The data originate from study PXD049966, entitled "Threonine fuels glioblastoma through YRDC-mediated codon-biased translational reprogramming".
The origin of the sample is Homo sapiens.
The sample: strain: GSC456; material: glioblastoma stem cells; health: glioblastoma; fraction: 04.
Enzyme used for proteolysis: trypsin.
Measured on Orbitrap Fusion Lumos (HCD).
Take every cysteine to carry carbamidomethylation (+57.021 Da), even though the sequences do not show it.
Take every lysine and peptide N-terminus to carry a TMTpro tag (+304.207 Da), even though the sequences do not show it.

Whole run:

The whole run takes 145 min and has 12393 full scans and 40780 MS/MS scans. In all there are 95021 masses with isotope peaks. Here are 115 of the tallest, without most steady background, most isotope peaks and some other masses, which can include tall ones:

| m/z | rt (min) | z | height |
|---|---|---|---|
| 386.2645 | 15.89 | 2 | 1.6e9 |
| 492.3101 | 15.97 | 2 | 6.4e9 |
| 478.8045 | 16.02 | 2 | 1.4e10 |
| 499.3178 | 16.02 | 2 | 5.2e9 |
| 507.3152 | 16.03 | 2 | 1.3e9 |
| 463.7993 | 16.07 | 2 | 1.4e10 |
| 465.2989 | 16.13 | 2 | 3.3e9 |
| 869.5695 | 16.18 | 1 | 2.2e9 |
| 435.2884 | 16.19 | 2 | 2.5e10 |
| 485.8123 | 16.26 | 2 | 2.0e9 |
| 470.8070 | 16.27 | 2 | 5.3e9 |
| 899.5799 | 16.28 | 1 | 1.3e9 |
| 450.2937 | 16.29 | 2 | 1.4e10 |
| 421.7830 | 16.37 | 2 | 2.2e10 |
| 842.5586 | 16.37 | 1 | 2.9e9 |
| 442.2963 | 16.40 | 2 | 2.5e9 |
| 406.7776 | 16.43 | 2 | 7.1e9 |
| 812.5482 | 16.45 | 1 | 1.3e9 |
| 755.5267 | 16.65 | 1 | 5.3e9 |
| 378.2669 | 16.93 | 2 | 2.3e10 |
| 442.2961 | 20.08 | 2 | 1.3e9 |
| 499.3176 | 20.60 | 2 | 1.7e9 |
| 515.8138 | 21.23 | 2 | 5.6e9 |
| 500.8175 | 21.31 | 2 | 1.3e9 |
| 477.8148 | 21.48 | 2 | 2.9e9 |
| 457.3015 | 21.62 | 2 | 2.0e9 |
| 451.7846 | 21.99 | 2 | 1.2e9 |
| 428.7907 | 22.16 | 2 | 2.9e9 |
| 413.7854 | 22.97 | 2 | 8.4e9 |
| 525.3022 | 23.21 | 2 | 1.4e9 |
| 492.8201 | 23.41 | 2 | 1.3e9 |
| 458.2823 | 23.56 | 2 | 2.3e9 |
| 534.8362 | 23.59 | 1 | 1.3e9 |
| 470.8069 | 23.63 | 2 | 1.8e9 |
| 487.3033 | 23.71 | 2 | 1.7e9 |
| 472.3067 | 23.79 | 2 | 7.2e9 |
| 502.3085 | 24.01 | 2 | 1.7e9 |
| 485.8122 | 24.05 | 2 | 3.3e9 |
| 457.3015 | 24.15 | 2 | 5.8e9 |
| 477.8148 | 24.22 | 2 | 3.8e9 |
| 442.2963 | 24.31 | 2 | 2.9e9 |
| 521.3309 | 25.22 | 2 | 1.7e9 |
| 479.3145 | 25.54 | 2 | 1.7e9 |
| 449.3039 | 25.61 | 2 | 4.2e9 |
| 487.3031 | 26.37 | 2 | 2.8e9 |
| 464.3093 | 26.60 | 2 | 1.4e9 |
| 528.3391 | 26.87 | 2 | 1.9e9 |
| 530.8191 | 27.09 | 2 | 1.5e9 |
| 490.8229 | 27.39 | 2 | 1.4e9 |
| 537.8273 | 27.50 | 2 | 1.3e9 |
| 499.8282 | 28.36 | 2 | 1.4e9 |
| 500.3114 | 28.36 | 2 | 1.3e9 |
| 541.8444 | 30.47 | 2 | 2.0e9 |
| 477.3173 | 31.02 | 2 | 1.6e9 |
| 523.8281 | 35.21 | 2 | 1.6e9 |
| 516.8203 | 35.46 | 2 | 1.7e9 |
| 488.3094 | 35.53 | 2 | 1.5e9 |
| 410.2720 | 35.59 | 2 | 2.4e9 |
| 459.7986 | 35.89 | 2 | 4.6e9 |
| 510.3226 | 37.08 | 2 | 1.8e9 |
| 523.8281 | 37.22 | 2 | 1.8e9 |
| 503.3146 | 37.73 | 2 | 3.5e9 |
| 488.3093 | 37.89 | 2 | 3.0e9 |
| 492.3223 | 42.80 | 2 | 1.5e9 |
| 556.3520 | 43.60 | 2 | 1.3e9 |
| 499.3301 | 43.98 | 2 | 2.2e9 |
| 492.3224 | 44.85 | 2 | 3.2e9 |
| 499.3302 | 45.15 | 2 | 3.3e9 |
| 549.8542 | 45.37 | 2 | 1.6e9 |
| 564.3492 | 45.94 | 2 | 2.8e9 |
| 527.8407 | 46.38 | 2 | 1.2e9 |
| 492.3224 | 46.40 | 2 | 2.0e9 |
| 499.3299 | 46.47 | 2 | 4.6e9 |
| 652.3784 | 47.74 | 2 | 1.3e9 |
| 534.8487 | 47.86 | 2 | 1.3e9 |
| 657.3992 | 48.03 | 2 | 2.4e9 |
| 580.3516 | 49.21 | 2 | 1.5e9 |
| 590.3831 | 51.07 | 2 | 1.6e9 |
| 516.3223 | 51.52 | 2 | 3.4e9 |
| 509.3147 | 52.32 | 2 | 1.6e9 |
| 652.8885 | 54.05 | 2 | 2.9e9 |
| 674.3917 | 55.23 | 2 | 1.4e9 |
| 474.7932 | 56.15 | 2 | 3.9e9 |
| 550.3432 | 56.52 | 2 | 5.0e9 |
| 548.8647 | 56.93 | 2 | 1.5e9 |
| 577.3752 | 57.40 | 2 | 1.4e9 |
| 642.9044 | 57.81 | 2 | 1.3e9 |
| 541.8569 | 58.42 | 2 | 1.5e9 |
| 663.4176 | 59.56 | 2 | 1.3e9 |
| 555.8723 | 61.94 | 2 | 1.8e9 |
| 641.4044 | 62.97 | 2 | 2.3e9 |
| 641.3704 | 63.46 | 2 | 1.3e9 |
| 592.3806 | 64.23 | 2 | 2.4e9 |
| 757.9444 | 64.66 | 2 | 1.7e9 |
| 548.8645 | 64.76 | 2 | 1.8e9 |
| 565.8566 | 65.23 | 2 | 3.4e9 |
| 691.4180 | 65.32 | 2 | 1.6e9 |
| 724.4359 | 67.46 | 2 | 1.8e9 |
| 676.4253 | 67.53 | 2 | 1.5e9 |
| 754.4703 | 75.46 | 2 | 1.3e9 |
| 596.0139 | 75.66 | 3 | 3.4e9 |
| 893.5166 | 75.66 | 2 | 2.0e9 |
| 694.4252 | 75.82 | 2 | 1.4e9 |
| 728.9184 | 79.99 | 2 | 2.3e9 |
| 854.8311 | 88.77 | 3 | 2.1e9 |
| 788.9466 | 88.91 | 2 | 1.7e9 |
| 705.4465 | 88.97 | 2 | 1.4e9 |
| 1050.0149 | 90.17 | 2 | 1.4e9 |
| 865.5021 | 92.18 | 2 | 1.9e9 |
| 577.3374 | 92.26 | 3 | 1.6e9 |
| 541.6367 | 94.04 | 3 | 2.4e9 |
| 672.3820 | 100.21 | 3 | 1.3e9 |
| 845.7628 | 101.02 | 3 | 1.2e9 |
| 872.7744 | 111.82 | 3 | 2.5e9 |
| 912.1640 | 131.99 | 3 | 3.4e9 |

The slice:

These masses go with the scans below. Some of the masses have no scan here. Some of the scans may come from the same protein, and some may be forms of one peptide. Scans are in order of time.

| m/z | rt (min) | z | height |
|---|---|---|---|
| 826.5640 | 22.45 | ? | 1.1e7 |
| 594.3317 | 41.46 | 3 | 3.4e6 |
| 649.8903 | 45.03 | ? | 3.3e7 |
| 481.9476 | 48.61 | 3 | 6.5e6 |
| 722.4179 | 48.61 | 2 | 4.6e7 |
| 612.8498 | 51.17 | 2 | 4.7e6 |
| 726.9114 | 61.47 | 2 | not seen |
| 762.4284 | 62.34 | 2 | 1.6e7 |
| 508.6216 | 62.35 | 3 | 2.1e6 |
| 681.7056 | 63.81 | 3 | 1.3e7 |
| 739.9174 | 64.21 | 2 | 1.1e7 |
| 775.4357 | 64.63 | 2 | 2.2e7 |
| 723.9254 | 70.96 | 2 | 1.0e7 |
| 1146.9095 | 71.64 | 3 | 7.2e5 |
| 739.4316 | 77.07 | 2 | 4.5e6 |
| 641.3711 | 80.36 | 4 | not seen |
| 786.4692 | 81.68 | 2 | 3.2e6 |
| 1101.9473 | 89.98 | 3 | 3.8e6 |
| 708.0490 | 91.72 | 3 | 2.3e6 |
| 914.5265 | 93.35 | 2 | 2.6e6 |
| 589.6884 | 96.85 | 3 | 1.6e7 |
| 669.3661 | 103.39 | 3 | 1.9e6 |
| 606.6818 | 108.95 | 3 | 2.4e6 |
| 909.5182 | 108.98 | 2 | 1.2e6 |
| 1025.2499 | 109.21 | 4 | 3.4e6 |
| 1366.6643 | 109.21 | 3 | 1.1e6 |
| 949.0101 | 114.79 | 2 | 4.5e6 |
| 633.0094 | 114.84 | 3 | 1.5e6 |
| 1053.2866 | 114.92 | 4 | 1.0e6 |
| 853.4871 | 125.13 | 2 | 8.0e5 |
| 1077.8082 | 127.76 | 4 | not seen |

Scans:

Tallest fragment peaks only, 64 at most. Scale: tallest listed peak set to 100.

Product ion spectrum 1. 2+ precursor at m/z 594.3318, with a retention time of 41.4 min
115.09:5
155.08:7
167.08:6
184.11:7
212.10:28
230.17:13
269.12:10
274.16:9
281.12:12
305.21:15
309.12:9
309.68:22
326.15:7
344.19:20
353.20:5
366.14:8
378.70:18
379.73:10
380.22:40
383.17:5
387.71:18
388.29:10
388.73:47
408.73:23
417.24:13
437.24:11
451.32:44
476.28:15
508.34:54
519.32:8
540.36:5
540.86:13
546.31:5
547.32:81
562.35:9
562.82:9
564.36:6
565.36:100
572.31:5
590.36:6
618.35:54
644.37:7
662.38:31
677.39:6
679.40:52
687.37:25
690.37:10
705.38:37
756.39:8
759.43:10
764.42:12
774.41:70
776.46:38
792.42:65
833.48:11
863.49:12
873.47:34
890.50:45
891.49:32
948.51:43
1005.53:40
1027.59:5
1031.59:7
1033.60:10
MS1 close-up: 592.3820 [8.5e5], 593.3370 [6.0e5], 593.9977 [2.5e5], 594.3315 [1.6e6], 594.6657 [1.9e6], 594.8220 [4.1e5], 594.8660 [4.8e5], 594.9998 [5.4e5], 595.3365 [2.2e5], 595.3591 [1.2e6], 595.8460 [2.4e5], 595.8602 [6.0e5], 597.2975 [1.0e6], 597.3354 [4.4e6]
Best match: unidentified
Seems to contain ions of: GGGAASSVGGPNGGK (3+), giving y1 451.32, b3 476.28, y2 508.34, b4 547.32, y3 565.36, b5 618.35, y4 679.40, b6 705.38, y5 776.46, b7 792.42, y6 833.48, y7 890.50, b8 891.49, b9 948.51, b10 1005.53

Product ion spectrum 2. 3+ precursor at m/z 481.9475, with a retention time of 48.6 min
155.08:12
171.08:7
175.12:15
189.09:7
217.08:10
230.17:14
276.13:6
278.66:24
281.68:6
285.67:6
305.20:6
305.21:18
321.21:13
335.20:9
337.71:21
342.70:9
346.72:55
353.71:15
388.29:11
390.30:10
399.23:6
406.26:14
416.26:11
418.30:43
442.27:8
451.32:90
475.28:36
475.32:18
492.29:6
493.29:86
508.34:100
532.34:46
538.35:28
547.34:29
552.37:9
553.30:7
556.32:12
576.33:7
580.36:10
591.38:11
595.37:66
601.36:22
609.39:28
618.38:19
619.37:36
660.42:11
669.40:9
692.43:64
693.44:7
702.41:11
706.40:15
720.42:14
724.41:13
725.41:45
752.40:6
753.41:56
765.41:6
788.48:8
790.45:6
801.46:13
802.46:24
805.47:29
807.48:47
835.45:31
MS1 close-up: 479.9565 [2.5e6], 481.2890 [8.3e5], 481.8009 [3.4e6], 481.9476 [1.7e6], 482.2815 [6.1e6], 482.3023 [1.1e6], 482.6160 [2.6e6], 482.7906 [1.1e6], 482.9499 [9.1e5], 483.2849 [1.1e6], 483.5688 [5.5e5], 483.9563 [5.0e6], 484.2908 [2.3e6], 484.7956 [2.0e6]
Best match: IGGSTDTGK, 0.99
Source protein: Dolichyl-diphosphooligosaccharide--protein glycosyltransferase subunit STT3A (STT3A, P46977)
Interpreted peaks:
  305.20 y3++
  305.21 tag ion
  353.71 y4-H2O++
  390.30 a1
  418.30 b1
  451.32 y1
  475.32 b2
  508.34 y2
  532.34 b3
  591.38 y3-H2O
  601.36 b4-H2O
  609.39 y3
  619.37 b4
  692.43 a5
  702.41 b5-H2O
  706.40 y4-H2O
  720.42 b5
  724.41 y4
  835.45 b6

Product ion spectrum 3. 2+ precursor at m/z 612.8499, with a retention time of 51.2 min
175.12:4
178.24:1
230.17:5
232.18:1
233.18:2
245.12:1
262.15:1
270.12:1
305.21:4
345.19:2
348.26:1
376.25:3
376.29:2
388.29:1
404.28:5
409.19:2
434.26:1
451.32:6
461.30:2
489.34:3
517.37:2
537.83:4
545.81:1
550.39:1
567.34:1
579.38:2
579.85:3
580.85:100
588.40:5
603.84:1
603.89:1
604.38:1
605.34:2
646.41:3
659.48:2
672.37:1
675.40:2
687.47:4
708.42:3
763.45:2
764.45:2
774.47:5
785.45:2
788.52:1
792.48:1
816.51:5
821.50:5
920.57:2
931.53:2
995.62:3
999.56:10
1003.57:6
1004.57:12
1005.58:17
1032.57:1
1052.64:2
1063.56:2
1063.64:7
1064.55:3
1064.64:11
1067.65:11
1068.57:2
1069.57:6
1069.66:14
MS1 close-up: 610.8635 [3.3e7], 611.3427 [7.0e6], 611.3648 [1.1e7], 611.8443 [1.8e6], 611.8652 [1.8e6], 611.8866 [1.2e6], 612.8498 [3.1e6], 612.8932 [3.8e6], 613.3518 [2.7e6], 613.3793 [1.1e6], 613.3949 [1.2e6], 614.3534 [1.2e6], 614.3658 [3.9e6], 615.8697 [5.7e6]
Best match: ALVVEM[Oxidation]SR, 0.90
Source protein: RNA-binding protein 14 (RBM14, Q96PK6)
Interpreted peaks:
  175.12 y1
  245.12 y2-NH3
  262.15 y2
  305.21 tag ion
  345.19 y3-CH4SO
  348.26 a1
  376.25 b1
  409.19 y3
  489.34 b2
  580.85 p-CH4SO++
  588.40 b3
  603.84 p-H2O++
  659.48 a4
  672.37 y6-CH4SO
  687.47 b4
  785.45 y7-CH4SO
  788.52 a5
  816.51 b5
  1032.57 b7-H2O

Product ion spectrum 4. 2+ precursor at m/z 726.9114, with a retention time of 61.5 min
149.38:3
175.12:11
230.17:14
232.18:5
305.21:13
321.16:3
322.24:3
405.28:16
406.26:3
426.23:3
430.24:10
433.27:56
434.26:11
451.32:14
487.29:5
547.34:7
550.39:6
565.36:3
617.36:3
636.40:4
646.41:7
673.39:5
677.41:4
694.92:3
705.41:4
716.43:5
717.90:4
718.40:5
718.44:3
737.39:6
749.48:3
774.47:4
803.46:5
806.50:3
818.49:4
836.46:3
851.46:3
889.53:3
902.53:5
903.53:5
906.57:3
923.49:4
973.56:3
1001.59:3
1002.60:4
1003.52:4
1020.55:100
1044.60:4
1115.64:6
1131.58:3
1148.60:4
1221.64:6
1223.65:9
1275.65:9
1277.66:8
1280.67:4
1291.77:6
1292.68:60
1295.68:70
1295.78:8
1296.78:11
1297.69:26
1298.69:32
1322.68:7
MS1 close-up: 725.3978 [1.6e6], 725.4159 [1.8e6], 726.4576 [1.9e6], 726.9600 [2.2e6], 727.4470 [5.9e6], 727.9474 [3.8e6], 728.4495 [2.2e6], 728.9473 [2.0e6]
Best match: QPSVSLGAAYR, 0.99
Source protein: RNA-binding protein 14 (RBM14, Q96PK6)
Interpreted peaks:
  175.12 y1
  305.21 tag ion
  321.16 y2-NH3
  405.28 a1
  433.27 b1
  617.36 b3
  716.43 b4
  717.90 p-H2O++
  718.40 p-NH3++
  737.39 y7
  803.46 b5
  836.46 y8
  923.49 y9
  973.56 b7
  1003.52 y10-NH3
  1020.55 y10
  1044.60 b8
  1115.64 b9

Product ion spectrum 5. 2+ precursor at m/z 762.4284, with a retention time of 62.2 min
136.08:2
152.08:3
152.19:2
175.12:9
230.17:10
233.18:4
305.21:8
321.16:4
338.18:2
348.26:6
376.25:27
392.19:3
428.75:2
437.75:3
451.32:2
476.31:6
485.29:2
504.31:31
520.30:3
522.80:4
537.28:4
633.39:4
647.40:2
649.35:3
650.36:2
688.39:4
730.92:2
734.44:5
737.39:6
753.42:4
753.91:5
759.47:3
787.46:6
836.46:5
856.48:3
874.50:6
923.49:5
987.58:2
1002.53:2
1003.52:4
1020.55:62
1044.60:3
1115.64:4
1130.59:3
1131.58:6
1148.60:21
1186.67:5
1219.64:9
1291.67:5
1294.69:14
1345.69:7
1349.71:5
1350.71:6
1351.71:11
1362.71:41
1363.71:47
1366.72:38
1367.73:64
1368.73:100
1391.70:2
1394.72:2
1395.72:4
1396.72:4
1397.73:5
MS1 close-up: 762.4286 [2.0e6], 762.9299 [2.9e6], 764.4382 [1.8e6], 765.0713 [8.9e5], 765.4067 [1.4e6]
Compared with scan 4, this peptide measures about 71.03 Da heavier. Recurring here: scan 4's y1, y7, y8, y9 and y10. Shifted by that mass: scan 4's b1 to 504.31 (b2 here), b3 to 688.39 (b4 here), b4 to 787.46 (b5 here), b5 to 874.50 (b6 here), b7 to 1044.60 (b8 here).
Best match: AQPSVSLGAAYR, 0.99
Source protein: RNA-binding protein 14 (RBM14, Q96PK6)
Interpreted peaks:
  136.08 immonium Y
  175.12 y1
  305.21 tag ion
  321.16 y2-NH3
  338.18 y2
  348.26 a1
  376.25 b1
  392.19 y3-NH3
  476.31 a2
  504.31 b2
  537.28 y5
  650.36 y6
  688.39 b4
  737.39 y7
  753.42 p-H2O++
  753.91 p-NH3++
  759.47 a5
  787.46 b5
  836.46 y8
  856.48 b6-H2O
  874.50 b6
  923.49 y9
  987.58 b7
  1002.53 y10-H2O
  1003.52 y10-NH3
  1020.55 y10
  1044.60 b8
  1115.64 b9
  1130.59 y11-H2O
  1131.58 y11-NH3
  1148.60 y11
  1186.67 b10

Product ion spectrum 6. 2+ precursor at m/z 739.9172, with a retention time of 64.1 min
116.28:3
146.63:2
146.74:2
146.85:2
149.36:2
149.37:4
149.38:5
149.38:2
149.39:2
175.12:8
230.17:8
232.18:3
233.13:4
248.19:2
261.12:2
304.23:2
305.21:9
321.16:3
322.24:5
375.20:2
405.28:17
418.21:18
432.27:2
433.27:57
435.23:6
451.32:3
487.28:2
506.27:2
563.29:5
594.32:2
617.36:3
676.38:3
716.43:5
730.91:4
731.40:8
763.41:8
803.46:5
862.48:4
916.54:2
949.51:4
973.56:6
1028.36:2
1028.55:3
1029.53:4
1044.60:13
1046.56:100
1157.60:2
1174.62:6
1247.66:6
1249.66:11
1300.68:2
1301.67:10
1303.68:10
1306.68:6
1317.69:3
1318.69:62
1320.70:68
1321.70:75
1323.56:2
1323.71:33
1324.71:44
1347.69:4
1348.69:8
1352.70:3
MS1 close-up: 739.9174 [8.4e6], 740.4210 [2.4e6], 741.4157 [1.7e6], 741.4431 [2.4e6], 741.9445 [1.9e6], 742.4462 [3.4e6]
Best match: QPSVSLGAPYR, 0.99
Source protein: RNA-binding protein 14 (RBM14, Q96PK6)
Interpreted peaks:
  175.12 y1
  233.13 PY-CO internal
  261.12 PY internal
  305.21 tag ion
  321.16 y2-NH3
  405.28 a1
  418.21 y3-NH3
  433.27 b1
  435.23 y3
  506.27 y4
  563.29 y5
  617.36 b3
  676.38 y6
  716.43 b4
  730.91 p-H2O++
  731.40 p-NH3++
  763.41 y7
  803.46 b5
  862.48 y8
  916.54 b6
  949.51 y9
  973.56 b7
  1028.55 y10-H2O
  1029.53 y10-NH3
  1044.60 b8
  1046.56 y10

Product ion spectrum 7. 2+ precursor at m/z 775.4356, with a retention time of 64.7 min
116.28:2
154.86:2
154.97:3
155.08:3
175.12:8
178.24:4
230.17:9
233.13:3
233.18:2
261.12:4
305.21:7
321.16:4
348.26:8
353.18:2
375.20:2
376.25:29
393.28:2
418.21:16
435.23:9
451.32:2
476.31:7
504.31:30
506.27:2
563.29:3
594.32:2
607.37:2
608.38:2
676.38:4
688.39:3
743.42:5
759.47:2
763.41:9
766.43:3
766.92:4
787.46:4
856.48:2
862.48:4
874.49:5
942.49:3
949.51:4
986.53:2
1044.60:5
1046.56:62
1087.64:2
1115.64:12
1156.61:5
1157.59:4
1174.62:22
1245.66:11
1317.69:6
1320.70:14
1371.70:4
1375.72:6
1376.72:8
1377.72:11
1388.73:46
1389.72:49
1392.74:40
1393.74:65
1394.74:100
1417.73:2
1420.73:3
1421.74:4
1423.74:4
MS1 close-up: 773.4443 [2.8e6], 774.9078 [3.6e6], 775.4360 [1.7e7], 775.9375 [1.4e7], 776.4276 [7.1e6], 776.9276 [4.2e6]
Against scan 6, this peptide measures about 71.04 Da heavier. Recurring here: that scan's y3, y4, y5, y6, y7, y8, y9 and y10. Moved by the same mass: scan 6's b1 to 504.31 (b2 here), b3 to 688.39 (b4 here), b4 to 787.46 (b5 here), b5 to 874.49 (b6 here), b7 to 1044.60 (b8 here).
Best match: AQPSVSLGAPYR, 0.99
Source protein: RNA-binding protein 14 (RBM14, Q96PK6)
Interpreted peaks:
  175.12 y1
  305.21 tag ion
  321.16 y2-NH3
  348.26 a1
  376.25 b1
  418.21 y3-NH3
  435.23 y3
  476.31 a2
  504.31 b2
  506.27 y4
  563.29 y5
  676.38 y6
  688.39 b4
  759.47 a5
  763.41 y7
  766.43 p-H2O++
  766.92 p-NH3++
  787.46 b5
  856.48 b6-H2O
  862.48 y8
  874.49 b6
  949.51 y9
  1044.60 b8
  1046.56 y10
  1087.64 a9
  1115.64 b9
  1156.61 y11-H2O
  1157.59 y11-NH3
  1174.62 y11

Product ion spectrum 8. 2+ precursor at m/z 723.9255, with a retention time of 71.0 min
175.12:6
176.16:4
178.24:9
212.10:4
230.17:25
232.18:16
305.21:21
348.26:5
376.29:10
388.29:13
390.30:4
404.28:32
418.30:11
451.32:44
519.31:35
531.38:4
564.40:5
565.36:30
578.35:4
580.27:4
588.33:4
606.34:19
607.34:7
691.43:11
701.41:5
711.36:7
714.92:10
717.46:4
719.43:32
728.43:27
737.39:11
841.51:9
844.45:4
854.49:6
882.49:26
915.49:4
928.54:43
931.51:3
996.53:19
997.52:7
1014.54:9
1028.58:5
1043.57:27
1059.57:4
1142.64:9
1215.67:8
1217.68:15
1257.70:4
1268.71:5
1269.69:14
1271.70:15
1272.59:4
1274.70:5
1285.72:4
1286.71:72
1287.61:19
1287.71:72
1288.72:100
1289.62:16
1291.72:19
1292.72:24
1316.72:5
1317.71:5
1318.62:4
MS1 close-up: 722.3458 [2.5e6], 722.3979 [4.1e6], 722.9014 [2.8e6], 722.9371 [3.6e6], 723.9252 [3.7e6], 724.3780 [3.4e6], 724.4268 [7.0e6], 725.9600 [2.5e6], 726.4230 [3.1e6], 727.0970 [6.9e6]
Best match: VDSLYNK, 0.99
Source protein: 26S proteasome non-ATPase regulatory subunit 11 (PSMD11, O00231)
Interpreted peaks:
  305.21 tag ion
  376.29 a1
  404.28 b1
  451.32 y1
  519.31 b2
  565.36 y2
  578.35 a3
  588.33 b3-H2O
  606.34 b3
  691.43 a4
  701.41 b4-H2O
  714.92 p-H2O++
  719.43 b4
  728.43 y3
  841.51 y4
  854.49 a5
  882.49 b5
  928.54 y5
  996.53 b6
  1043.57 y6

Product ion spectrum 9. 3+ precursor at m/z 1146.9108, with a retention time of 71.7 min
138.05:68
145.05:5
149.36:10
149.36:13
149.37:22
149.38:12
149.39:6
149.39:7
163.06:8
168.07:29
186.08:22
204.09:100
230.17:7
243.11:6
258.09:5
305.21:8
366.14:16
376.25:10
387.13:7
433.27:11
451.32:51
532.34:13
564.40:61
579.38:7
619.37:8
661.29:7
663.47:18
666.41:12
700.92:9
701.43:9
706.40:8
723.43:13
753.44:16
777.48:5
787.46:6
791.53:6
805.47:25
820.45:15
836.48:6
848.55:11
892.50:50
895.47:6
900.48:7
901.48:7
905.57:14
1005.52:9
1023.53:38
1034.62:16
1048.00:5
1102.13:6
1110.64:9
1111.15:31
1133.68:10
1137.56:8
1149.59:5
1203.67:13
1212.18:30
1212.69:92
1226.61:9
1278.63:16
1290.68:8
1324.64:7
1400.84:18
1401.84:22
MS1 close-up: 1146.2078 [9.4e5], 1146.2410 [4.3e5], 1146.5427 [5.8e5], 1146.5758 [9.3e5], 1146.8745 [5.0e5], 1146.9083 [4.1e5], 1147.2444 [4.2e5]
Best match: AN[Glycan:HexNAc2Hex5]TTQPGIVEGGQVLK selected as M+2, 0.90
Source protein: Integrin alpha-V (ITGAV, P06756)
Interpreted peaks:
  138.05 HexNAc fragment oxonium
  168.07 HexNAc-2H2O oxonium
  186.08 HexNAc-H2O oxonium
  204.09 HexNAc oxonium
  243.11 GGQ internal
  305.21 tag ion
  366.14 HexHexNAc oxonium
  376.25 b1
  451.32 y1
  564.40 y2
  663.47 y3
  700.92 y11++
  701.43 y11++ 13C
  791.53 y4
  820.45 b5
  848.55 y5
  900.48 b6-NH3
  901.48 b6-NH3 13C
  905.57 y6
  1034.62 y7
  1110.64 Y0++
  1111.15 Y0++ 13C
  1133.68 y8
  1212.18 Y1++
  1212.69 Y1++ 13C
  1400.84 y11
  1401.84 y11 13C

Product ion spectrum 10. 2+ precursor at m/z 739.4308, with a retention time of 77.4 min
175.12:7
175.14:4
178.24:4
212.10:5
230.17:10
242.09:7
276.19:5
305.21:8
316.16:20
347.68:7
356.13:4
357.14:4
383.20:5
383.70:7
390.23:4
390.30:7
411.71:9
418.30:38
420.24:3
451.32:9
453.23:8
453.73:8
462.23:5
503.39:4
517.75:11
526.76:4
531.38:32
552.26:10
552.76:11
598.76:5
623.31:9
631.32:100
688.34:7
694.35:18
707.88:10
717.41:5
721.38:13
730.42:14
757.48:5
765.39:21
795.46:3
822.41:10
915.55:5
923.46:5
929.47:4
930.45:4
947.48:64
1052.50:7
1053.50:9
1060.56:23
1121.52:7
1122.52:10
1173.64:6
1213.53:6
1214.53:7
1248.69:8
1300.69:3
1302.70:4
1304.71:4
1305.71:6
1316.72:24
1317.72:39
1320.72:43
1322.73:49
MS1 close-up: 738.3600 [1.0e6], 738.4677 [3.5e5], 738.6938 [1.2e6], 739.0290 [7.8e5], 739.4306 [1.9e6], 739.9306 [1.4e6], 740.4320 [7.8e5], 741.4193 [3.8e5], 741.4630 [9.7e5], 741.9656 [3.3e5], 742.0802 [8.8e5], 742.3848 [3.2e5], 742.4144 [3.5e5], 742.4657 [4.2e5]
Best match: LIPEASISTSR, 0.99
Source protein: 5-taurinomethyluridine-[tRNA] synthase subunit MTO1, mitochondrial (MTO1, Q9Y2Z2)
Interpreted peaks:
  175.12 y1
  305.21 tag ion
  390.30 a1
  418.30 b1
  503.39 a2
  531.38 b2
  721.38 y7
  730.42 p-H2O++
  757.48 b4
  915.55 b6
  929.47 y9-H2O
  930.45 y9-NH3
  947.48 y9
  1060.56 y10

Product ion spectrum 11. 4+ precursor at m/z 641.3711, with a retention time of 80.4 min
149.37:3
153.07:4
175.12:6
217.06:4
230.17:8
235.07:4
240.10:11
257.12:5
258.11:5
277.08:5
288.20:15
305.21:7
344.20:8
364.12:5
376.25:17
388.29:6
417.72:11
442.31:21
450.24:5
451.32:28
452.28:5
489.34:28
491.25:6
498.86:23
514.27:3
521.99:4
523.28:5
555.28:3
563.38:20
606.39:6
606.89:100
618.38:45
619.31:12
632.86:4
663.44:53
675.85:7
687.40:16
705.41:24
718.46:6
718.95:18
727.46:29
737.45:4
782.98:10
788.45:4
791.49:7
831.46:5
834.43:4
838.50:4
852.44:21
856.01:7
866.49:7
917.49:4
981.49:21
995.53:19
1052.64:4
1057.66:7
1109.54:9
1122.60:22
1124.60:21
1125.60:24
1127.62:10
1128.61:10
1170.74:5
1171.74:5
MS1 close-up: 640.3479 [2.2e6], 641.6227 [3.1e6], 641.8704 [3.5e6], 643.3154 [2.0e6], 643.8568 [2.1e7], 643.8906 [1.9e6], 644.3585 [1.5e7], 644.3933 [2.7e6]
Best match: AIESM[Oxidation]EQQLSELKK, 0.99
Source protein: Nucleoprotein TPR (TPR, P12270)
Interpreted peaks:
  217.06 SM[Oxidation]-H2O internal
  235.07 SM[Oxidation] internal
  240.10 EQ-H2O internal
  257.12 QQ internal
  258.11 EQ internal
  277.08 M[Oxidation]E internal
  305.21 tag ion
  364.12 ESM[Oxidation] internal
  376.25 b1
  442.31 y2++
  451.32 y1
  489.34 b2
  498.86 y3++
  563.38 y4++
  606.89 y5++
  618.38 b3
  663.44 y6++
  687.40 b4-H2O
  705.41 b4
  718.46 y7-H2O++
  718.95 y7-NH3++
  727.46 y7++
  782.98 y8-NH3++
  788.45 b5-CH4SO
  791.49 y8++
  834.43 b5-H2O
  852.44 b5
  856.01 y9++
  917.49 b6-CH4SO
  981.49 b6
  1109.54 b7

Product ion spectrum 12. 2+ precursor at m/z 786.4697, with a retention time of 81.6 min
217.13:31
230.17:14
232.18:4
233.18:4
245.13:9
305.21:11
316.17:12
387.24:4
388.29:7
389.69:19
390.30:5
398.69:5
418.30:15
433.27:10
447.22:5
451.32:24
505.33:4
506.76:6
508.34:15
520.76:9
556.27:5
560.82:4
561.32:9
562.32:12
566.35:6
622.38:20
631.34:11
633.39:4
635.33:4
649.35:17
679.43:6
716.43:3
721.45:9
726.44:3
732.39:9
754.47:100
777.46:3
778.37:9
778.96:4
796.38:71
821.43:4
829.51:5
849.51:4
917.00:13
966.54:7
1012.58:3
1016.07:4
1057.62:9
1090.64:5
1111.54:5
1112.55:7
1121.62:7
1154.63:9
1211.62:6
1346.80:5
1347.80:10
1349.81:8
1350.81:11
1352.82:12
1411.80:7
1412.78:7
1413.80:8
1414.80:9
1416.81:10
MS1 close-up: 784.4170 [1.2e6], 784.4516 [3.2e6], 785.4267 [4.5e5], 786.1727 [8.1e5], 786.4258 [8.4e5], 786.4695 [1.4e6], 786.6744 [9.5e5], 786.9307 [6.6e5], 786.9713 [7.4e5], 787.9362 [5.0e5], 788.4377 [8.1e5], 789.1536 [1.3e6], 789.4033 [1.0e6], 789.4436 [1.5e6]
Best match: LSQM[Oxidation]ILDK, 0.90
Source protein: 26S proteasome non-ATPase regulatory subunit 11 (PSMD11, O00231)
Interpreted peaks:
  305.21 tag ion
  390.30 a1
  418.30 b1
  451.32 y1
  505.33 b2
  566.35 y2
  633.39 b3
  679.43 y3
  716.43 b4-CH4SO
  754.47 p-CH4SO++
  777.46 p-H2O++
  829.51 b5-CH4SO
  1057.62 b7-CH4SO
  1090.64 y7-CH4SO
  1121.62 b7
Likely also present: QESM[Oxidation]PFAVVGSDKEYQVNGK (4+), giving y2 508.34, b2 562.32, y3 622.38, b3 649.35, y4 721.45, b4 796.38, y5 849.51, y6 1012.58, b7 1111.54

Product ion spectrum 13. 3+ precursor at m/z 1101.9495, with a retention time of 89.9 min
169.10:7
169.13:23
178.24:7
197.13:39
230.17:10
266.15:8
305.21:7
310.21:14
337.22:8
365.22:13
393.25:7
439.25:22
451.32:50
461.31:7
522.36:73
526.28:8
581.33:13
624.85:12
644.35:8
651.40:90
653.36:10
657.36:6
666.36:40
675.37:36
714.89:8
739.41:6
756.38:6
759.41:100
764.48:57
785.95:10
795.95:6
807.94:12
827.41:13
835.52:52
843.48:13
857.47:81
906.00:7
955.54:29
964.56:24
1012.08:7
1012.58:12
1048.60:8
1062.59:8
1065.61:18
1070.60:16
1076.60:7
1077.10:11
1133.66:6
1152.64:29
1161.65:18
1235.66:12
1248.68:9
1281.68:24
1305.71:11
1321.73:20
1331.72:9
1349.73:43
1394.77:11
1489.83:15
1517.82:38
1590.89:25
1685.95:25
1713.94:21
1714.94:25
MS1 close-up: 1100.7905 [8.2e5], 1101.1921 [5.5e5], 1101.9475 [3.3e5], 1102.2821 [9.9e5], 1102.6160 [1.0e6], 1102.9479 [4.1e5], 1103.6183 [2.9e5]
Best match: RPSTSQTVSTPAPVPVIESTEAIEAK, 0.99
Source protein: Nucleoprotein TPR (TPR, P12270)
Interpreted peaks:
  169.10 PA internal
  169.13 PV-CO internal
  197.13 PV internal
  266.15 PAP internal
  305.21 tag ion
  310.21 PVI internal
  365.22 b4-NH3++
  393.25 PVPV internal
  439.25 PVIE internal
  451.32 y1
  461.31 b1
  522.36 y2
  526.28 PVIES internal
  581.33 b8++
  624.85 b9++
  651.40 y3
  666.36 b10-H2O++
  675.37 b10++
  714.89 b11-H2O++
  759.41 b12++
  764.48 y4
  795.95 y12++
  807.94 b13++
  835.52 y5
  857.47 b14++
  906.00 b15++
  955.54 b16++
  964.56 y6
  1012.08 b17++
  1012.58 b17++ 13C
  1062.59 b7
  1065.61 y7
  1076.60 b18++
  1077.10 b18++ 13C
  1133.66 a8
  1152.64 y8
  1161.65 b8
  1248.68 b9
  1281.68 y9
  1321.73 a10
  1331.72 b10-H2O
  1349.73 b10
  1394.77 y10
  1489.83 a12
  1517.82 b12
  1590.89 y12
  1685.95 a14
  1713.94 b14
  1714.94 b14 13C

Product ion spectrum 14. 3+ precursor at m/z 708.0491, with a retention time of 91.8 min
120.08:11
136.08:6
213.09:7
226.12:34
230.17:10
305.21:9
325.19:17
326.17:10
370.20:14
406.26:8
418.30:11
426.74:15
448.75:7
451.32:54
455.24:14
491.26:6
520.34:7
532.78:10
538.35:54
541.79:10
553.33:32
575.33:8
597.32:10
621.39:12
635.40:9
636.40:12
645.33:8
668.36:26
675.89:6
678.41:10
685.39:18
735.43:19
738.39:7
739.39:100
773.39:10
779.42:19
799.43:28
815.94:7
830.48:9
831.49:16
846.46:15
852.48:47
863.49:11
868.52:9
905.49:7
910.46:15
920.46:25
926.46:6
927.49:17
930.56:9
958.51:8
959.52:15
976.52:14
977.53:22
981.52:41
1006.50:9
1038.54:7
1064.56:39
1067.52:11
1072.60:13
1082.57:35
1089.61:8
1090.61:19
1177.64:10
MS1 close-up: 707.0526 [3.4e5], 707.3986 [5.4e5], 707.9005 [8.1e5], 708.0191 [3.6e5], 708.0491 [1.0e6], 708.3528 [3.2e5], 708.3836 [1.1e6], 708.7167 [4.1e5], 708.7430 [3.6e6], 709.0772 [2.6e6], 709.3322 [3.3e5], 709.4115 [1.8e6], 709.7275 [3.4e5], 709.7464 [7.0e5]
Best match: YEAALETIQNM[Oxidation]SK, 0.99
Source protein: 26S proteasome non-ATPase regulatory subunit 11 (PSMD11, O00231)
Interpreted peaks:
  136.08 immonium Y
  305.21 tag ion
  451.32 y1
  455.24 y5-H2O++
  520.34 y2-H2O
  538.35 y2
  597.32 b2
  621.39 y3-CH4SO
  668.36 b3
  685.39 y3
  735.43 y4-CH4SO
  739.39 b4
  799.43 y4
  852.48 b5
  863.49 y5-CH4SO
  910.46 y5-NH3
  927.49 y5
  981.52 b6
  1064.56 b7-H2O
  1082.57 b7
  1177.64 b8-H2O

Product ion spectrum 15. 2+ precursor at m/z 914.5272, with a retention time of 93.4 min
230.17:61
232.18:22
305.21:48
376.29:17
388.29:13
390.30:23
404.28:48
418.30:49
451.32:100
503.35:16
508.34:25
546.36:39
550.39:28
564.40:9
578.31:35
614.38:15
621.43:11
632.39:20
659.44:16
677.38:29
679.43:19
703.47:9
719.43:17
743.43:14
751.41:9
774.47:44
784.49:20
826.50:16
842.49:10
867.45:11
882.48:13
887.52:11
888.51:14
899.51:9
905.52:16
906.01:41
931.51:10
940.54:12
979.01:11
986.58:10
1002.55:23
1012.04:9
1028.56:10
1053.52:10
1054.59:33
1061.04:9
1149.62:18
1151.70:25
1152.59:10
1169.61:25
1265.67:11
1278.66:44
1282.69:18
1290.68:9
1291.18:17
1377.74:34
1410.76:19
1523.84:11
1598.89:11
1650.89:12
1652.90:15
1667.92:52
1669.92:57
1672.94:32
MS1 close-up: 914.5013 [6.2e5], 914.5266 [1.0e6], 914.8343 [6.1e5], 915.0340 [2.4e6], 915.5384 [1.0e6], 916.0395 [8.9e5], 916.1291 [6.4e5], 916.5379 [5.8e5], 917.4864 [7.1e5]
Best match: LQLDNNFEVK, 0.99
Source protein: Pre-mRNA-processing factor 19 (PRPF19, Q9UMS4)
Interpreted peaks:
  305.21 tag ion
  390.30 a1
  418.30 b1
  451.32 y1
  546.36 b2
  550.39 y2
  659.44 b3
  679.43 y3
  774.47 b4
  826.50 y4
  888.51 b5
  905.52 p-H2O++
  906.01 p-NH3++
  940.54 y5
  1002.55 b6
  1054.59 y6
  1149.62 b7
  1152.59 y7-NH3
  1169.61 y7
  1265.67 y8-NH3
  1278.66 b8
  1282.69 y8
  1377.74 b9
  1410.76 y9

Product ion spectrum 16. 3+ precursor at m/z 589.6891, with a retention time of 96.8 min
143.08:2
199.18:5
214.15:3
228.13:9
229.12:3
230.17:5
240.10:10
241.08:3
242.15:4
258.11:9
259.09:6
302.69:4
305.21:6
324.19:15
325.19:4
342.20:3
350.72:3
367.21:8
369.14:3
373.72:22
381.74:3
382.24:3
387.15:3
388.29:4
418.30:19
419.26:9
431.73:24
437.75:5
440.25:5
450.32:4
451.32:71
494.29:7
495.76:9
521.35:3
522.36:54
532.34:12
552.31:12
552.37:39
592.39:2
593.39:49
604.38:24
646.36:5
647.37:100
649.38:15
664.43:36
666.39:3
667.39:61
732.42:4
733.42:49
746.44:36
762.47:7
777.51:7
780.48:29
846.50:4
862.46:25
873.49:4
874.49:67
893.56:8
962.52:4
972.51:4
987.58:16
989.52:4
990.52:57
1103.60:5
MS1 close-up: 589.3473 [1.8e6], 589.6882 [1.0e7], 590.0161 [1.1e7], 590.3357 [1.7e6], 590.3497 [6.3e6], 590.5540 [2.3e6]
Best match: NLDVQLLDTK, 0.99
Source protein: Nucleoprotein TPR (TPR, P12270)
Interpreted peaks:
  214.15 QL-CO internal
  228.13 VQ internal
  229.12 LD internal
  242.15 QL internal
  305.21 tag ion
  325.19 y3-H2O++
  342.20 LLD internal
  381.74 y4-H2O++
  419.26 b1
  451.32 y1
  532.34 b2
  552.37 y2
  647.37 b3
  649.38 y3-H2O
  666.39 y9-NH3++
  667.39 y3
  746.44 b4
  762.47 y4-H2O
  780.48 y4
  846.50 a5
  874.49 b5
  893.56 y5
  987.58 b6
Likely also present: LWEEQLAAAK (3+), giving y2 522.36, y3 593.39, b2 604.38, y4 664.43, b3 733.42, y5 777.51, b4 862.46, b5 990.52, b6 1103.60

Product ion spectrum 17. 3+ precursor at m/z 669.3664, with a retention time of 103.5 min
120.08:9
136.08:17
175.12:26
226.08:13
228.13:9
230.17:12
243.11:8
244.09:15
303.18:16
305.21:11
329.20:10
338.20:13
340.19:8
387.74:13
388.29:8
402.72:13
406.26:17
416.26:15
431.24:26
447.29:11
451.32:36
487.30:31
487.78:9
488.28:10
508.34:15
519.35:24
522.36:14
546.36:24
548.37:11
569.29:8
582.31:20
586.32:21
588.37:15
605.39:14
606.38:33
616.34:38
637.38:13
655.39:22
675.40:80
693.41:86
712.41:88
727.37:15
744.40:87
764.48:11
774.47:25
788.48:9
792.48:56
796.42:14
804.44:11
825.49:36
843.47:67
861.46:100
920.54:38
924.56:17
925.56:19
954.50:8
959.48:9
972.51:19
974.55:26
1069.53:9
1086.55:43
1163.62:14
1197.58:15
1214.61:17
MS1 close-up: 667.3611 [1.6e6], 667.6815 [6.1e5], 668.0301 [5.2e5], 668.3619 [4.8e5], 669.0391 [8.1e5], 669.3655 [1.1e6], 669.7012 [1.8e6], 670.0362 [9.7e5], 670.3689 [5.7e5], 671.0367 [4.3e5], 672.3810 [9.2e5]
Best match: TLSSVQNEVQEALQR, 0.99
Source protein: Nucleoprotein TPR (TPR, P12270)
Interpreted peaks:
  175.12 y1
  226.08 NE-H2O internal
  228.13 VQ internal
  243.11 QN internal
  244.09 NE internal
  303.18 y2
  305.21 tag ion
  406.26 b1
  416.26 y3
  487.30 y4
  519.35 b2
  588.37 b3-H2O
  606.38 b3
  616.34 y5
  675.40 b4-H2O
  693.41 b4
  727.37 y6-NH3
  744.40 y6
  764.48 a5
  774.47 b5-H2O
  792.48 b5
  843.47 y7
  920.54 b6
  954.50 y8-H2O
  972.51 y8
  1069.53 y9-NH3
  1086.55 y9
  1163.62 b8
  1197.58 y10-NH3
  1214.61 y10

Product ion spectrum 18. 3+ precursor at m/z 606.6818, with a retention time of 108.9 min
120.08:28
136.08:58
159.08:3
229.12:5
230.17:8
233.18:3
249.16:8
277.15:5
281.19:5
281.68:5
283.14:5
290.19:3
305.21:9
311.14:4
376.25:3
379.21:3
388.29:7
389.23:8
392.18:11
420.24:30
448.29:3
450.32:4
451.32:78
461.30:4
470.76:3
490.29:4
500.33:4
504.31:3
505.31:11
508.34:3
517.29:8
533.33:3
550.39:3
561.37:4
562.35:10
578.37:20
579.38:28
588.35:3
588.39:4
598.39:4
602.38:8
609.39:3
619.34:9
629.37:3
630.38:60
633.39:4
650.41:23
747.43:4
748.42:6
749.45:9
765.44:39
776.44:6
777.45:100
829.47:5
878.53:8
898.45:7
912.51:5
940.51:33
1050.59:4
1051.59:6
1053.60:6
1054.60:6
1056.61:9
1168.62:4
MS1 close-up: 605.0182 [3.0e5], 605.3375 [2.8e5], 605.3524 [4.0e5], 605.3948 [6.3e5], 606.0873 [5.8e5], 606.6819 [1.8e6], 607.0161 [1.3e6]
Best match: DPLFYLDAQK, 0.99
Source protein: Long-chain fatty acid transport protein 4 (SLC27A4, Q6P1M0)
Interpreted peaks:
  120.08 immonium F
  136.08 immonium Y
  229.12 LD internal
  249.16 YL-CO internal
  277.15 YL internal
  281.68 y2-NH3++
  283.14 FY-CO internal
  290.19 y2++
  305.21 tag ion
  311.14 FY internal
  392.18 YLD internal
  420.24 b1
  451.32 y1
  517.29 b2
  561.37 y2-H2O
  562.35 y2-NH3
  579.38 y2
  602.38 a3
  630.38 b3
  633.39 y3-NH3
  650.41 y3
  747.43 y4-H2O
  748.42 y4-NH3
  749.45 a4
  765.44 y4
  777.45 b4
  878.53 y5
  912.51 a5
  940.51 b5
  1053.60 b6
  1054.60 b6 13C
  1168.62 b7

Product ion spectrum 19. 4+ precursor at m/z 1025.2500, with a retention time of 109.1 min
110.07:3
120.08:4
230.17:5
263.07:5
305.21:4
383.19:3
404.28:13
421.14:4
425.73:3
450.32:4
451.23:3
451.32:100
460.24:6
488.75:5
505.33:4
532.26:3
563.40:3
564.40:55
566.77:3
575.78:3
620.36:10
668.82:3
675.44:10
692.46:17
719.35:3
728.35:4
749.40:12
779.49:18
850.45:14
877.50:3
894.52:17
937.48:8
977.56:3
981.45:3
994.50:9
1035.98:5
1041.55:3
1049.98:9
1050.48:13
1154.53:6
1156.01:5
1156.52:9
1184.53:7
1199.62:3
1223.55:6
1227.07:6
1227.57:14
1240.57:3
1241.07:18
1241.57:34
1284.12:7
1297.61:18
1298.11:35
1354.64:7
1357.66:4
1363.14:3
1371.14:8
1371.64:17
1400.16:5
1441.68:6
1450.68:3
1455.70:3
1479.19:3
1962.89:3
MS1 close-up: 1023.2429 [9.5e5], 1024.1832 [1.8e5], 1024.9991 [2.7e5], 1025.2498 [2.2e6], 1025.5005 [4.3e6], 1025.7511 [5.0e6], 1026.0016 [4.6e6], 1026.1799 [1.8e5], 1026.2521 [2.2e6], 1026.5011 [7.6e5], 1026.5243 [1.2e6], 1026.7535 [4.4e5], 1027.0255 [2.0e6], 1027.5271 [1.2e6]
Best match: VTDETSGCSLTCAQFHPDGLIFGTGTM[Oxidation]DSQIK, 0.99
Source protein: Pre-mRNA-processing factor 19 (PRPF19, Q9UMS4)
Interpreted peaks:
  110.07 immonium H
  120.08 immonium F
  263.07 M[Oxidation]D internal
  305.21 tag ion
  383.19 PDGL internal
  404.28 b1
  421.14 GTM[Oxidation]D internal
  451.32 y1
  505.33 b2
  564.40 y2
  620.36 b3
  675.44 y3-NH3
  692.46 y3
  749.40 b4
  779.49 y4
  850.45 b5
  877.50 y5-NH3
  894.52 y5
  937.48 b6
  977.56 y6-CH4SO
  994.50 b7
  1041.55 y6
  1049.98 b16++
  1050.48 b16++ 13C
  1154.53 b8
  1156.01 b18++
  1156.52 b18++ 13C
  1184.53 b19++
  1199.62 y8
  1223.55 b9-H2O
  1241.07 b20++
  1241.57 b9
  1297.61 b21++
  1298.11 b21++ 13C
  1354.64 b10
  1371.14 b22++
  1371.64 b22++ 13C
  1441.68 b24-NH3++
  1455.70 b11

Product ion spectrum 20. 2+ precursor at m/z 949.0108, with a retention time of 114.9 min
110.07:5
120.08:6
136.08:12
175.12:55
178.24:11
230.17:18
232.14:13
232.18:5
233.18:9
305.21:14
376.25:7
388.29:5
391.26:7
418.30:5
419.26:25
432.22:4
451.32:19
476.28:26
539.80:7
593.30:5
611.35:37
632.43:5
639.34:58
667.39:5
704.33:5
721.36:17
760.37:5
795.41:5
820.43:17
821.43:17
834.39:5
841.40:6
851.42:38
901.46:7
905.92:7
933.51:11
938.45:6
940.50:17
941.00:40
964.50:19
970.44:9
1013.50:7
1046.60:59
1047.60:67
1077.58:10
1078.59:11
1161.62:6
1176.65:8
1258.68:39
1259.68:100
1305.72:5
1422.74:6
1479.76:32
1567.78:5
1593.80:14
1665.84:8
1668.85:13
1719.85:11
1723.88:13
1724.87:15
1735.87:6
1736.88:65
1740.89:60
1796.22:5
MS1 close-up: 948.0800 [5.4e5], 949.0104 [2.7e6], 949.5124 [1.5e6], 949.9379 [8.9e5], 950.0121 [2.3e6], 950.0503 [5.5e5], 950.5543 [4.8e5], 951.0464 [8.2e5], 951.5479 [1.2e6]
Best match: NGYPDLIVGAFGVDR, 0.99
Source protein: Integrin alpha-V (ITGAV, P06756)
Interpreted peaks:
  120.08 immonium F
  136.08 immonium Y
  175.12 y1
  305.21 tag ion
  391.26 a1
  419.26 b1
  476.28 b2
  593.30 y5
  611.35 a3
  639.34 b3
  704.33 y7-NH3
  721.36 y7
  820.43 y8
  821.43 y8 13C
  834.39 b5-NH3
  851.42 b5
  933.51 y9
  940.50 p-NH3++
  964.50 b6
  1046.60 y10
  1047.60 y10 13C
  1077.58 b7
  1078.59 b7 13C
  1161.62 y11
  1176.65 b8
  1258.68 y12

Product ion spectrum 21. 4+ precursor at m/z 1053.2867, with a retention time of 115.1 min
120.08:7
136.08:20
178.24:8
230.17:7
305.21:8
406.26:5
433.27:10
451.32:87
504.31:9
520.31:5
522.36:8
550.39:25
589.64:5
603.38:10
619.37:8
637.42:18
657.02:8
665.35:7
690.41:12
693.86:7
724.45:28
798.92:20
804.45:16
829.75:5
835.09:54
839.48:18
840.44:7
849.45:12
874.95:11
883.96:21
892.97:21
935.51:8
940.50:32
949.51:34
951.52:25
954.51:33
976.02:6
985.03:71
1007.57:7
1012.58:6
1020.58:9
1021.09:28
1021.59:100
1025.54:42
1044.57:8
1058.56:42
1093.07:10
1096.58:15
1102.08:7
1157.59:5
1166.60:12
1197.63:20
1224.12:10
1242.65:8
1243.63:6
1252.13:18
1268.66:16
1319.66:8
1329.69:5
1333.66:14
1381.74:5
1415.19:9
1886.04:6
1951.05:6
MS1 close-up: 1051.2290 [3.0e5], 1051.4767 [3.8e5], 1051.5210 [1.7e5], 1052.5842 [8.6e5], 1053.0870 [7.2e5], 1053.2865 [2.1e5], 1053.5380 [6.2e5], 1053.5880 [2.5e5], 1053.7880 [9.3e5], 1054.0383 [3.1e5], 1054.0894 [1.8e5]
Best match: TNVANFPGHSGPITSIAFSENGYYLATAADDSSVK, 0.99
Source protein: Pre-mRNA-processing factor 19 (PRPF19, Q9UMS4)
Interpreted peaks:
  120.08 immonium F
  136.08 immonium Y
  305.21 tag ion
  406.26 b1
  451.32 y1
  520.31 b2
  550.39 y2
  619.37 b3
  637.42 y3
  665.35 b10++
  690.41 b4
  693.86 b11++
  724.45 y4
  798.92 b13++
  804.45 b5
  839.48 y5
  840.44 b14-H2O++
  849.45 b14++
  883.96 b15-H2O++
  892.97 b15++
  940.50 b16-H2O++
  949.51 b16++
  951.52 b6
  954.51 y6
  976.02 b17-H2O++
  985.03 b17++
  1025.54 y7
  1058.56 b18++
  1093.07 b19-H2O++
  1096.58 y8
  1102.08 b19++
  1157.59 b20-H2O++
  1166.60 b20++
  1197.63 y9
  1242.65 b9
  1252.13 b22++
  1268.66 y10
  1329.69 b10
  1333.66 b23++
  1381.74 y11
  1415.19 b24++
  1951.05 b17-H2O

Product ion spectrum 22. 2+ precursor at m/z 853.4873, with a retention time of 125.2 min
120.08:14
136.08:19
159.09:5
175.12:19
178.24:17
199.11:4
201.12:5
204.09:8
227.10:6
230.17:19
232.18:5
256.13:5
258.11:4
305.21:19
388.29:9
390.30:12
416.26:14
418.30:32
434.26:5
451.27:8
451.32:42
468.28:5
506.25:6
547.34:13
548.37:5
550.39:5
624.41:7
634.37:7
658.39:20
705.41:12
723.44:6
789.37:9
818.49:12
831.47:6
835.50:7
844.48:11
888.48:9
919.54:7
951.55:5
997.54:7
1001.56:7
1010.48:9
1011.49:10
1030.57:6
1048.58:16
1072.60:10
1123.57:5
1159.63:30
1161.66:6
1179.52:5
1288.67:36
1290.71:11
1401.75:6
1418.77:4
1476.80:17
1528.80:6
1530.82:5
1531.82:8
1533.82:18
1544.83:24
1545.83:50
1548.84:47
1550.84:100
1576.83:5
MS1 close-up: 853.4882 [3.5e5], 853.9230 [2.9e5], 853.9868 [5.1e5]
Best match: LESALTELEQLR, 0.99
Source protein: Nucleoprotein TPR (TPR, P12270)
Interpreted peaks:
  175.12 y1
  305.21 tag ion
  390.30 a1
  416.26 y3
  418.30 b1
  547.34 b2
  634.37 b3
  658.39 y5
  705.41 b4
  818.49 b5
  844.48 p-H2O++
  888.48 y7
  919.54 b6
  1001.56 y8
  1030.57 b7-H2O
  1048.58 b7
  1072.60 y9
  1159.63 y10
  1161.66 b8
  1288.67 y11
  1290.71 b9
  1401.75 b10-NH3
  1418.77 b10

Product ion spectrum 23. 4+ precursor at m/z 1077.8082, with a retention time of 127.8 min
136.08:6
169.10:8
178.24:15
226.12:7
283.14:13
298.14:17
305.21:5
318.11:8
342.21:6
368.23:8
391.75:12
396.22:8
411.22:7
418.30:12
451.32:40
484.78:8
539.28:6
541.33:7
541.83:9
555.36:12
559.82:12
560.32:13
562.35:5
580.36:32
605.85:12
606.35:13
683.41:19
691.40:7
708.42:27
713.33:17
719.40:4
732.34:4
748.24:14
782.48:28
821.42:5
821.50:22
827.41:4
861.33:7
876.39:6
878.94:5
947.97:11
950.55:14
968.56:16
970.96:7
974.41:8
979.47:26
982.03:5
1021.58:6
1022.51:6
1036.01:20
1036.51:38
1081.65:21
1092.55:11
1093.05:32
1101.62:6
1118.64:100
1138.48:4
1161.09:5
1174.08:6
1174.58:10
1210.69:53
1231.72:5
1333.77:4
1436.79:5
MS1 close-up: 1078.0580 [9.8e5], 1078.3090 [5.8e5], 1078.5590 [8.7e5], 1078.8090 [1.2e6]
Best match: LHQVWLEPEGM[Oxidation]DSDLIYPQGLSM[Oxidation]TLPAELQEK, 0.99
Source protein: 5-taurinomethyluridine-[tRNA] synthase subunit MTO1, mitochondrial (MTO1, Q9Y2Z2)
Interpreted peaks:
  136.08 immonium Y
  169.10 PA internal
  226.12 PQ internal
  283.14 PQG internal
  298.14 PAE internal
  305.21 tag ion
  342.21 b3++
  391.75 b4++
  396.22 PQGL internal
  411.22 LPAE internal
  418.30 b1
  451.32 y1
  484.78 b5++
  539.28 PAELQ internal
  541.33 b6++
  541.83 b6++ 13C
  555.36 b2
  559.82 y7++
  560.32 y7++ 13C
  562.35 y2-H2O
  580.36 y2
  605.85 b7++
  606.35 b7++ 13C
  683.41 b3
  691.40 y3-NH3
  708.42 y3
  782.48 b4
  821.50 y4
  950.55 y5
  968.56 b5
  970.96 b14-NH3++
  979.47 b14++
  1021.58 y6
  1036.01 b15++
  1036.51 b15++ 13C
  1081.65 b6
  1092.55 b16++
  1101.62 y7-NH3
  1118.64 y7
  1174.08 b17++
  1174.58 b17++ 13C
  1210.69 b7
  1231.72 y8
  1436.79 b9

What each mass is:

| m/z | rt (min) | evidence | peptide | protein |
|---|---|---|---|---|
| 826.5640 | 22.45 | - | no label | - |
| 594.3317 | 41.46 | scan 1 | no label | - |
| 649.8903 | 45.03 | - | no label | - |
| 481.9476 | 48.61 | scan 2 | IGGSTDTGK | STT3A |
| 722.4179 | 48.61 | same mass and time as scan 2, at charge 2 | IGGSTDTGK | STT3A |
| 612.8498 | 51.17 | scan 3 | ALVVEM[Oxidation]SR | RBM14 |
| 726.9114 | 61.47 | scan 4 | QPSVSLGAAYR | RBM14 |
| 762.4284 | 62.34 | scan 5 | AQPSVSLGAAYR | RBM14 |
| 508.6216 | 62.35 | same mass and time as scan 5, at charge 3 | AQPSVSLGAAYR | RBM14 |
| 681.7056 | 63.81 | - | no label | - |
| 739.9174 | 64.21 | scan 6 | QPSVSLGAPYR | RBM14 |
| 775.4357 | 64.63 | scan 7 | AQPSVSLGAPYR | RBM14 |
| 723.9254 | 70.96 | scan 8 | VDSLYNK | PSMD11 |
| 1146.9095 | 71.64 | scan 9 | AN[Glycan:HexNAc2Hex5]TTQPGIVEGGQVLK selected as M+2 | ITGAV |
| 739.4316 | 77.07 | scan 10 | LIPEASISTSR | MTO1 |
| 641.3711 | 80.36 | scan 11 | AIESM[Oxidation]EQQLSELKK | TPR |
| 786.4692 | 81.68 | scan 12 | LSQM[Oxidation]ILDK | PSMD11 |
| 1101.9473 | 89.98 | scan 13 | RPSTSQTVSTPAPVPVIESTEAIEAK | TPR |
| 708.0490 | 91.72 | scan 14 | YEAALETIQNM[Oxidation]SK | PSMD11 |
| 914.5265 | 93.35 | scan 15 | LQLDNNFEVK | PRPF19 |
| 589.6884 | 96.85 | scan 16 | NLDVQLLDTK | TPR |
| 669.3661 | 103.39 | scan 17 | TLSSVQNEVQEALQR | TPR |
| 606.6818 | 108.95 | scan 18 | DPLFYLDAQK | SLC27A4 |
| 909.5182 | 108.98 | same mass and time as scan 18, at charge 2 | DPLFYLDAQK | SLC27A4 |
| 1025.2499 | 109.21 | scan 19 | VTDETSGCSLTCAQFHPDGLIFGTGTM[Oxidation]DSQIK | PRPF19 |
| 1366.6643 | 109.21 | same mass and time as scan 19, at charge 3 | VTDETSGCSLTCAQFHPDGLIFGTGTM[Oxidation]DSQIK | PRPF19 |
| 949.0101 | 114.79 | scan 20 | NGYPDLIVGAFGVDR | ITGAV |
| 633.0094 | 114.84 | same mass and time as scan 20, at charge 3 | NGYPDLIVGAFGVDR | ITGAV |
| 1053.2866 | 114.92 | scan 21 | TNVANFPGHSGPITSIAFSENGYYLATAADDSSVK | PRPF19 |
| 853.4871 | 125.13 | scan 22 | LESALTELEQLR | TPR |
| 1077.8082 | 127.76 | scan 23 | LHQVWLEPEGM[Oxidation]DSDLIYPQGLSM[Oxidation]TLPAELQEK | MTO1 |

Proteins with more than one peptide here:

- Scans 3, 4, 5, 6 and 7: 5 peptides of RNA-binding protein 14 (RBM14, Q96PK6). These scans cover residues 65-72, 239-250 and 275-286 of its 669 residues.
- Scans 8, 12 and 14: 3 peptides of 26S proteasome non-ATPase regulatory subunit 11 (PSMD11, O00231). These scans cover residues 365-372, 397-409 and 411-417 of its 422 residues.
- Scans 9 and 20: 2 peptides of Integrin alpha-V (ITGAV, P06756). These scans cover residues 73-88 and 447-461 of its 1048 residues.
- Scans 10 and 23: 2 peptides of 5-taurinomethyluridine-[tRNA] synthase subunit MTO1, mitochondrial (MTO1, Q9Y2Z2). These scans cover residues 329-360 and 556-566 of its 717 residues.
- Scans 11, 13, 16, 17 and 22: 5 peptides of Nucleoprotein TPR (TPR, P12270). These scans cover residues 583-594, 644-669, 868-877 and 1025-1053 of its 2363 residues.
- Scans 15, 19 and 21: 3 peptides of Pre-mRNA-processing factor 19 (PRPF19, Q9UMS4). These scans cover residues 344-375, 383-417 and 430-439 of its 504 residues.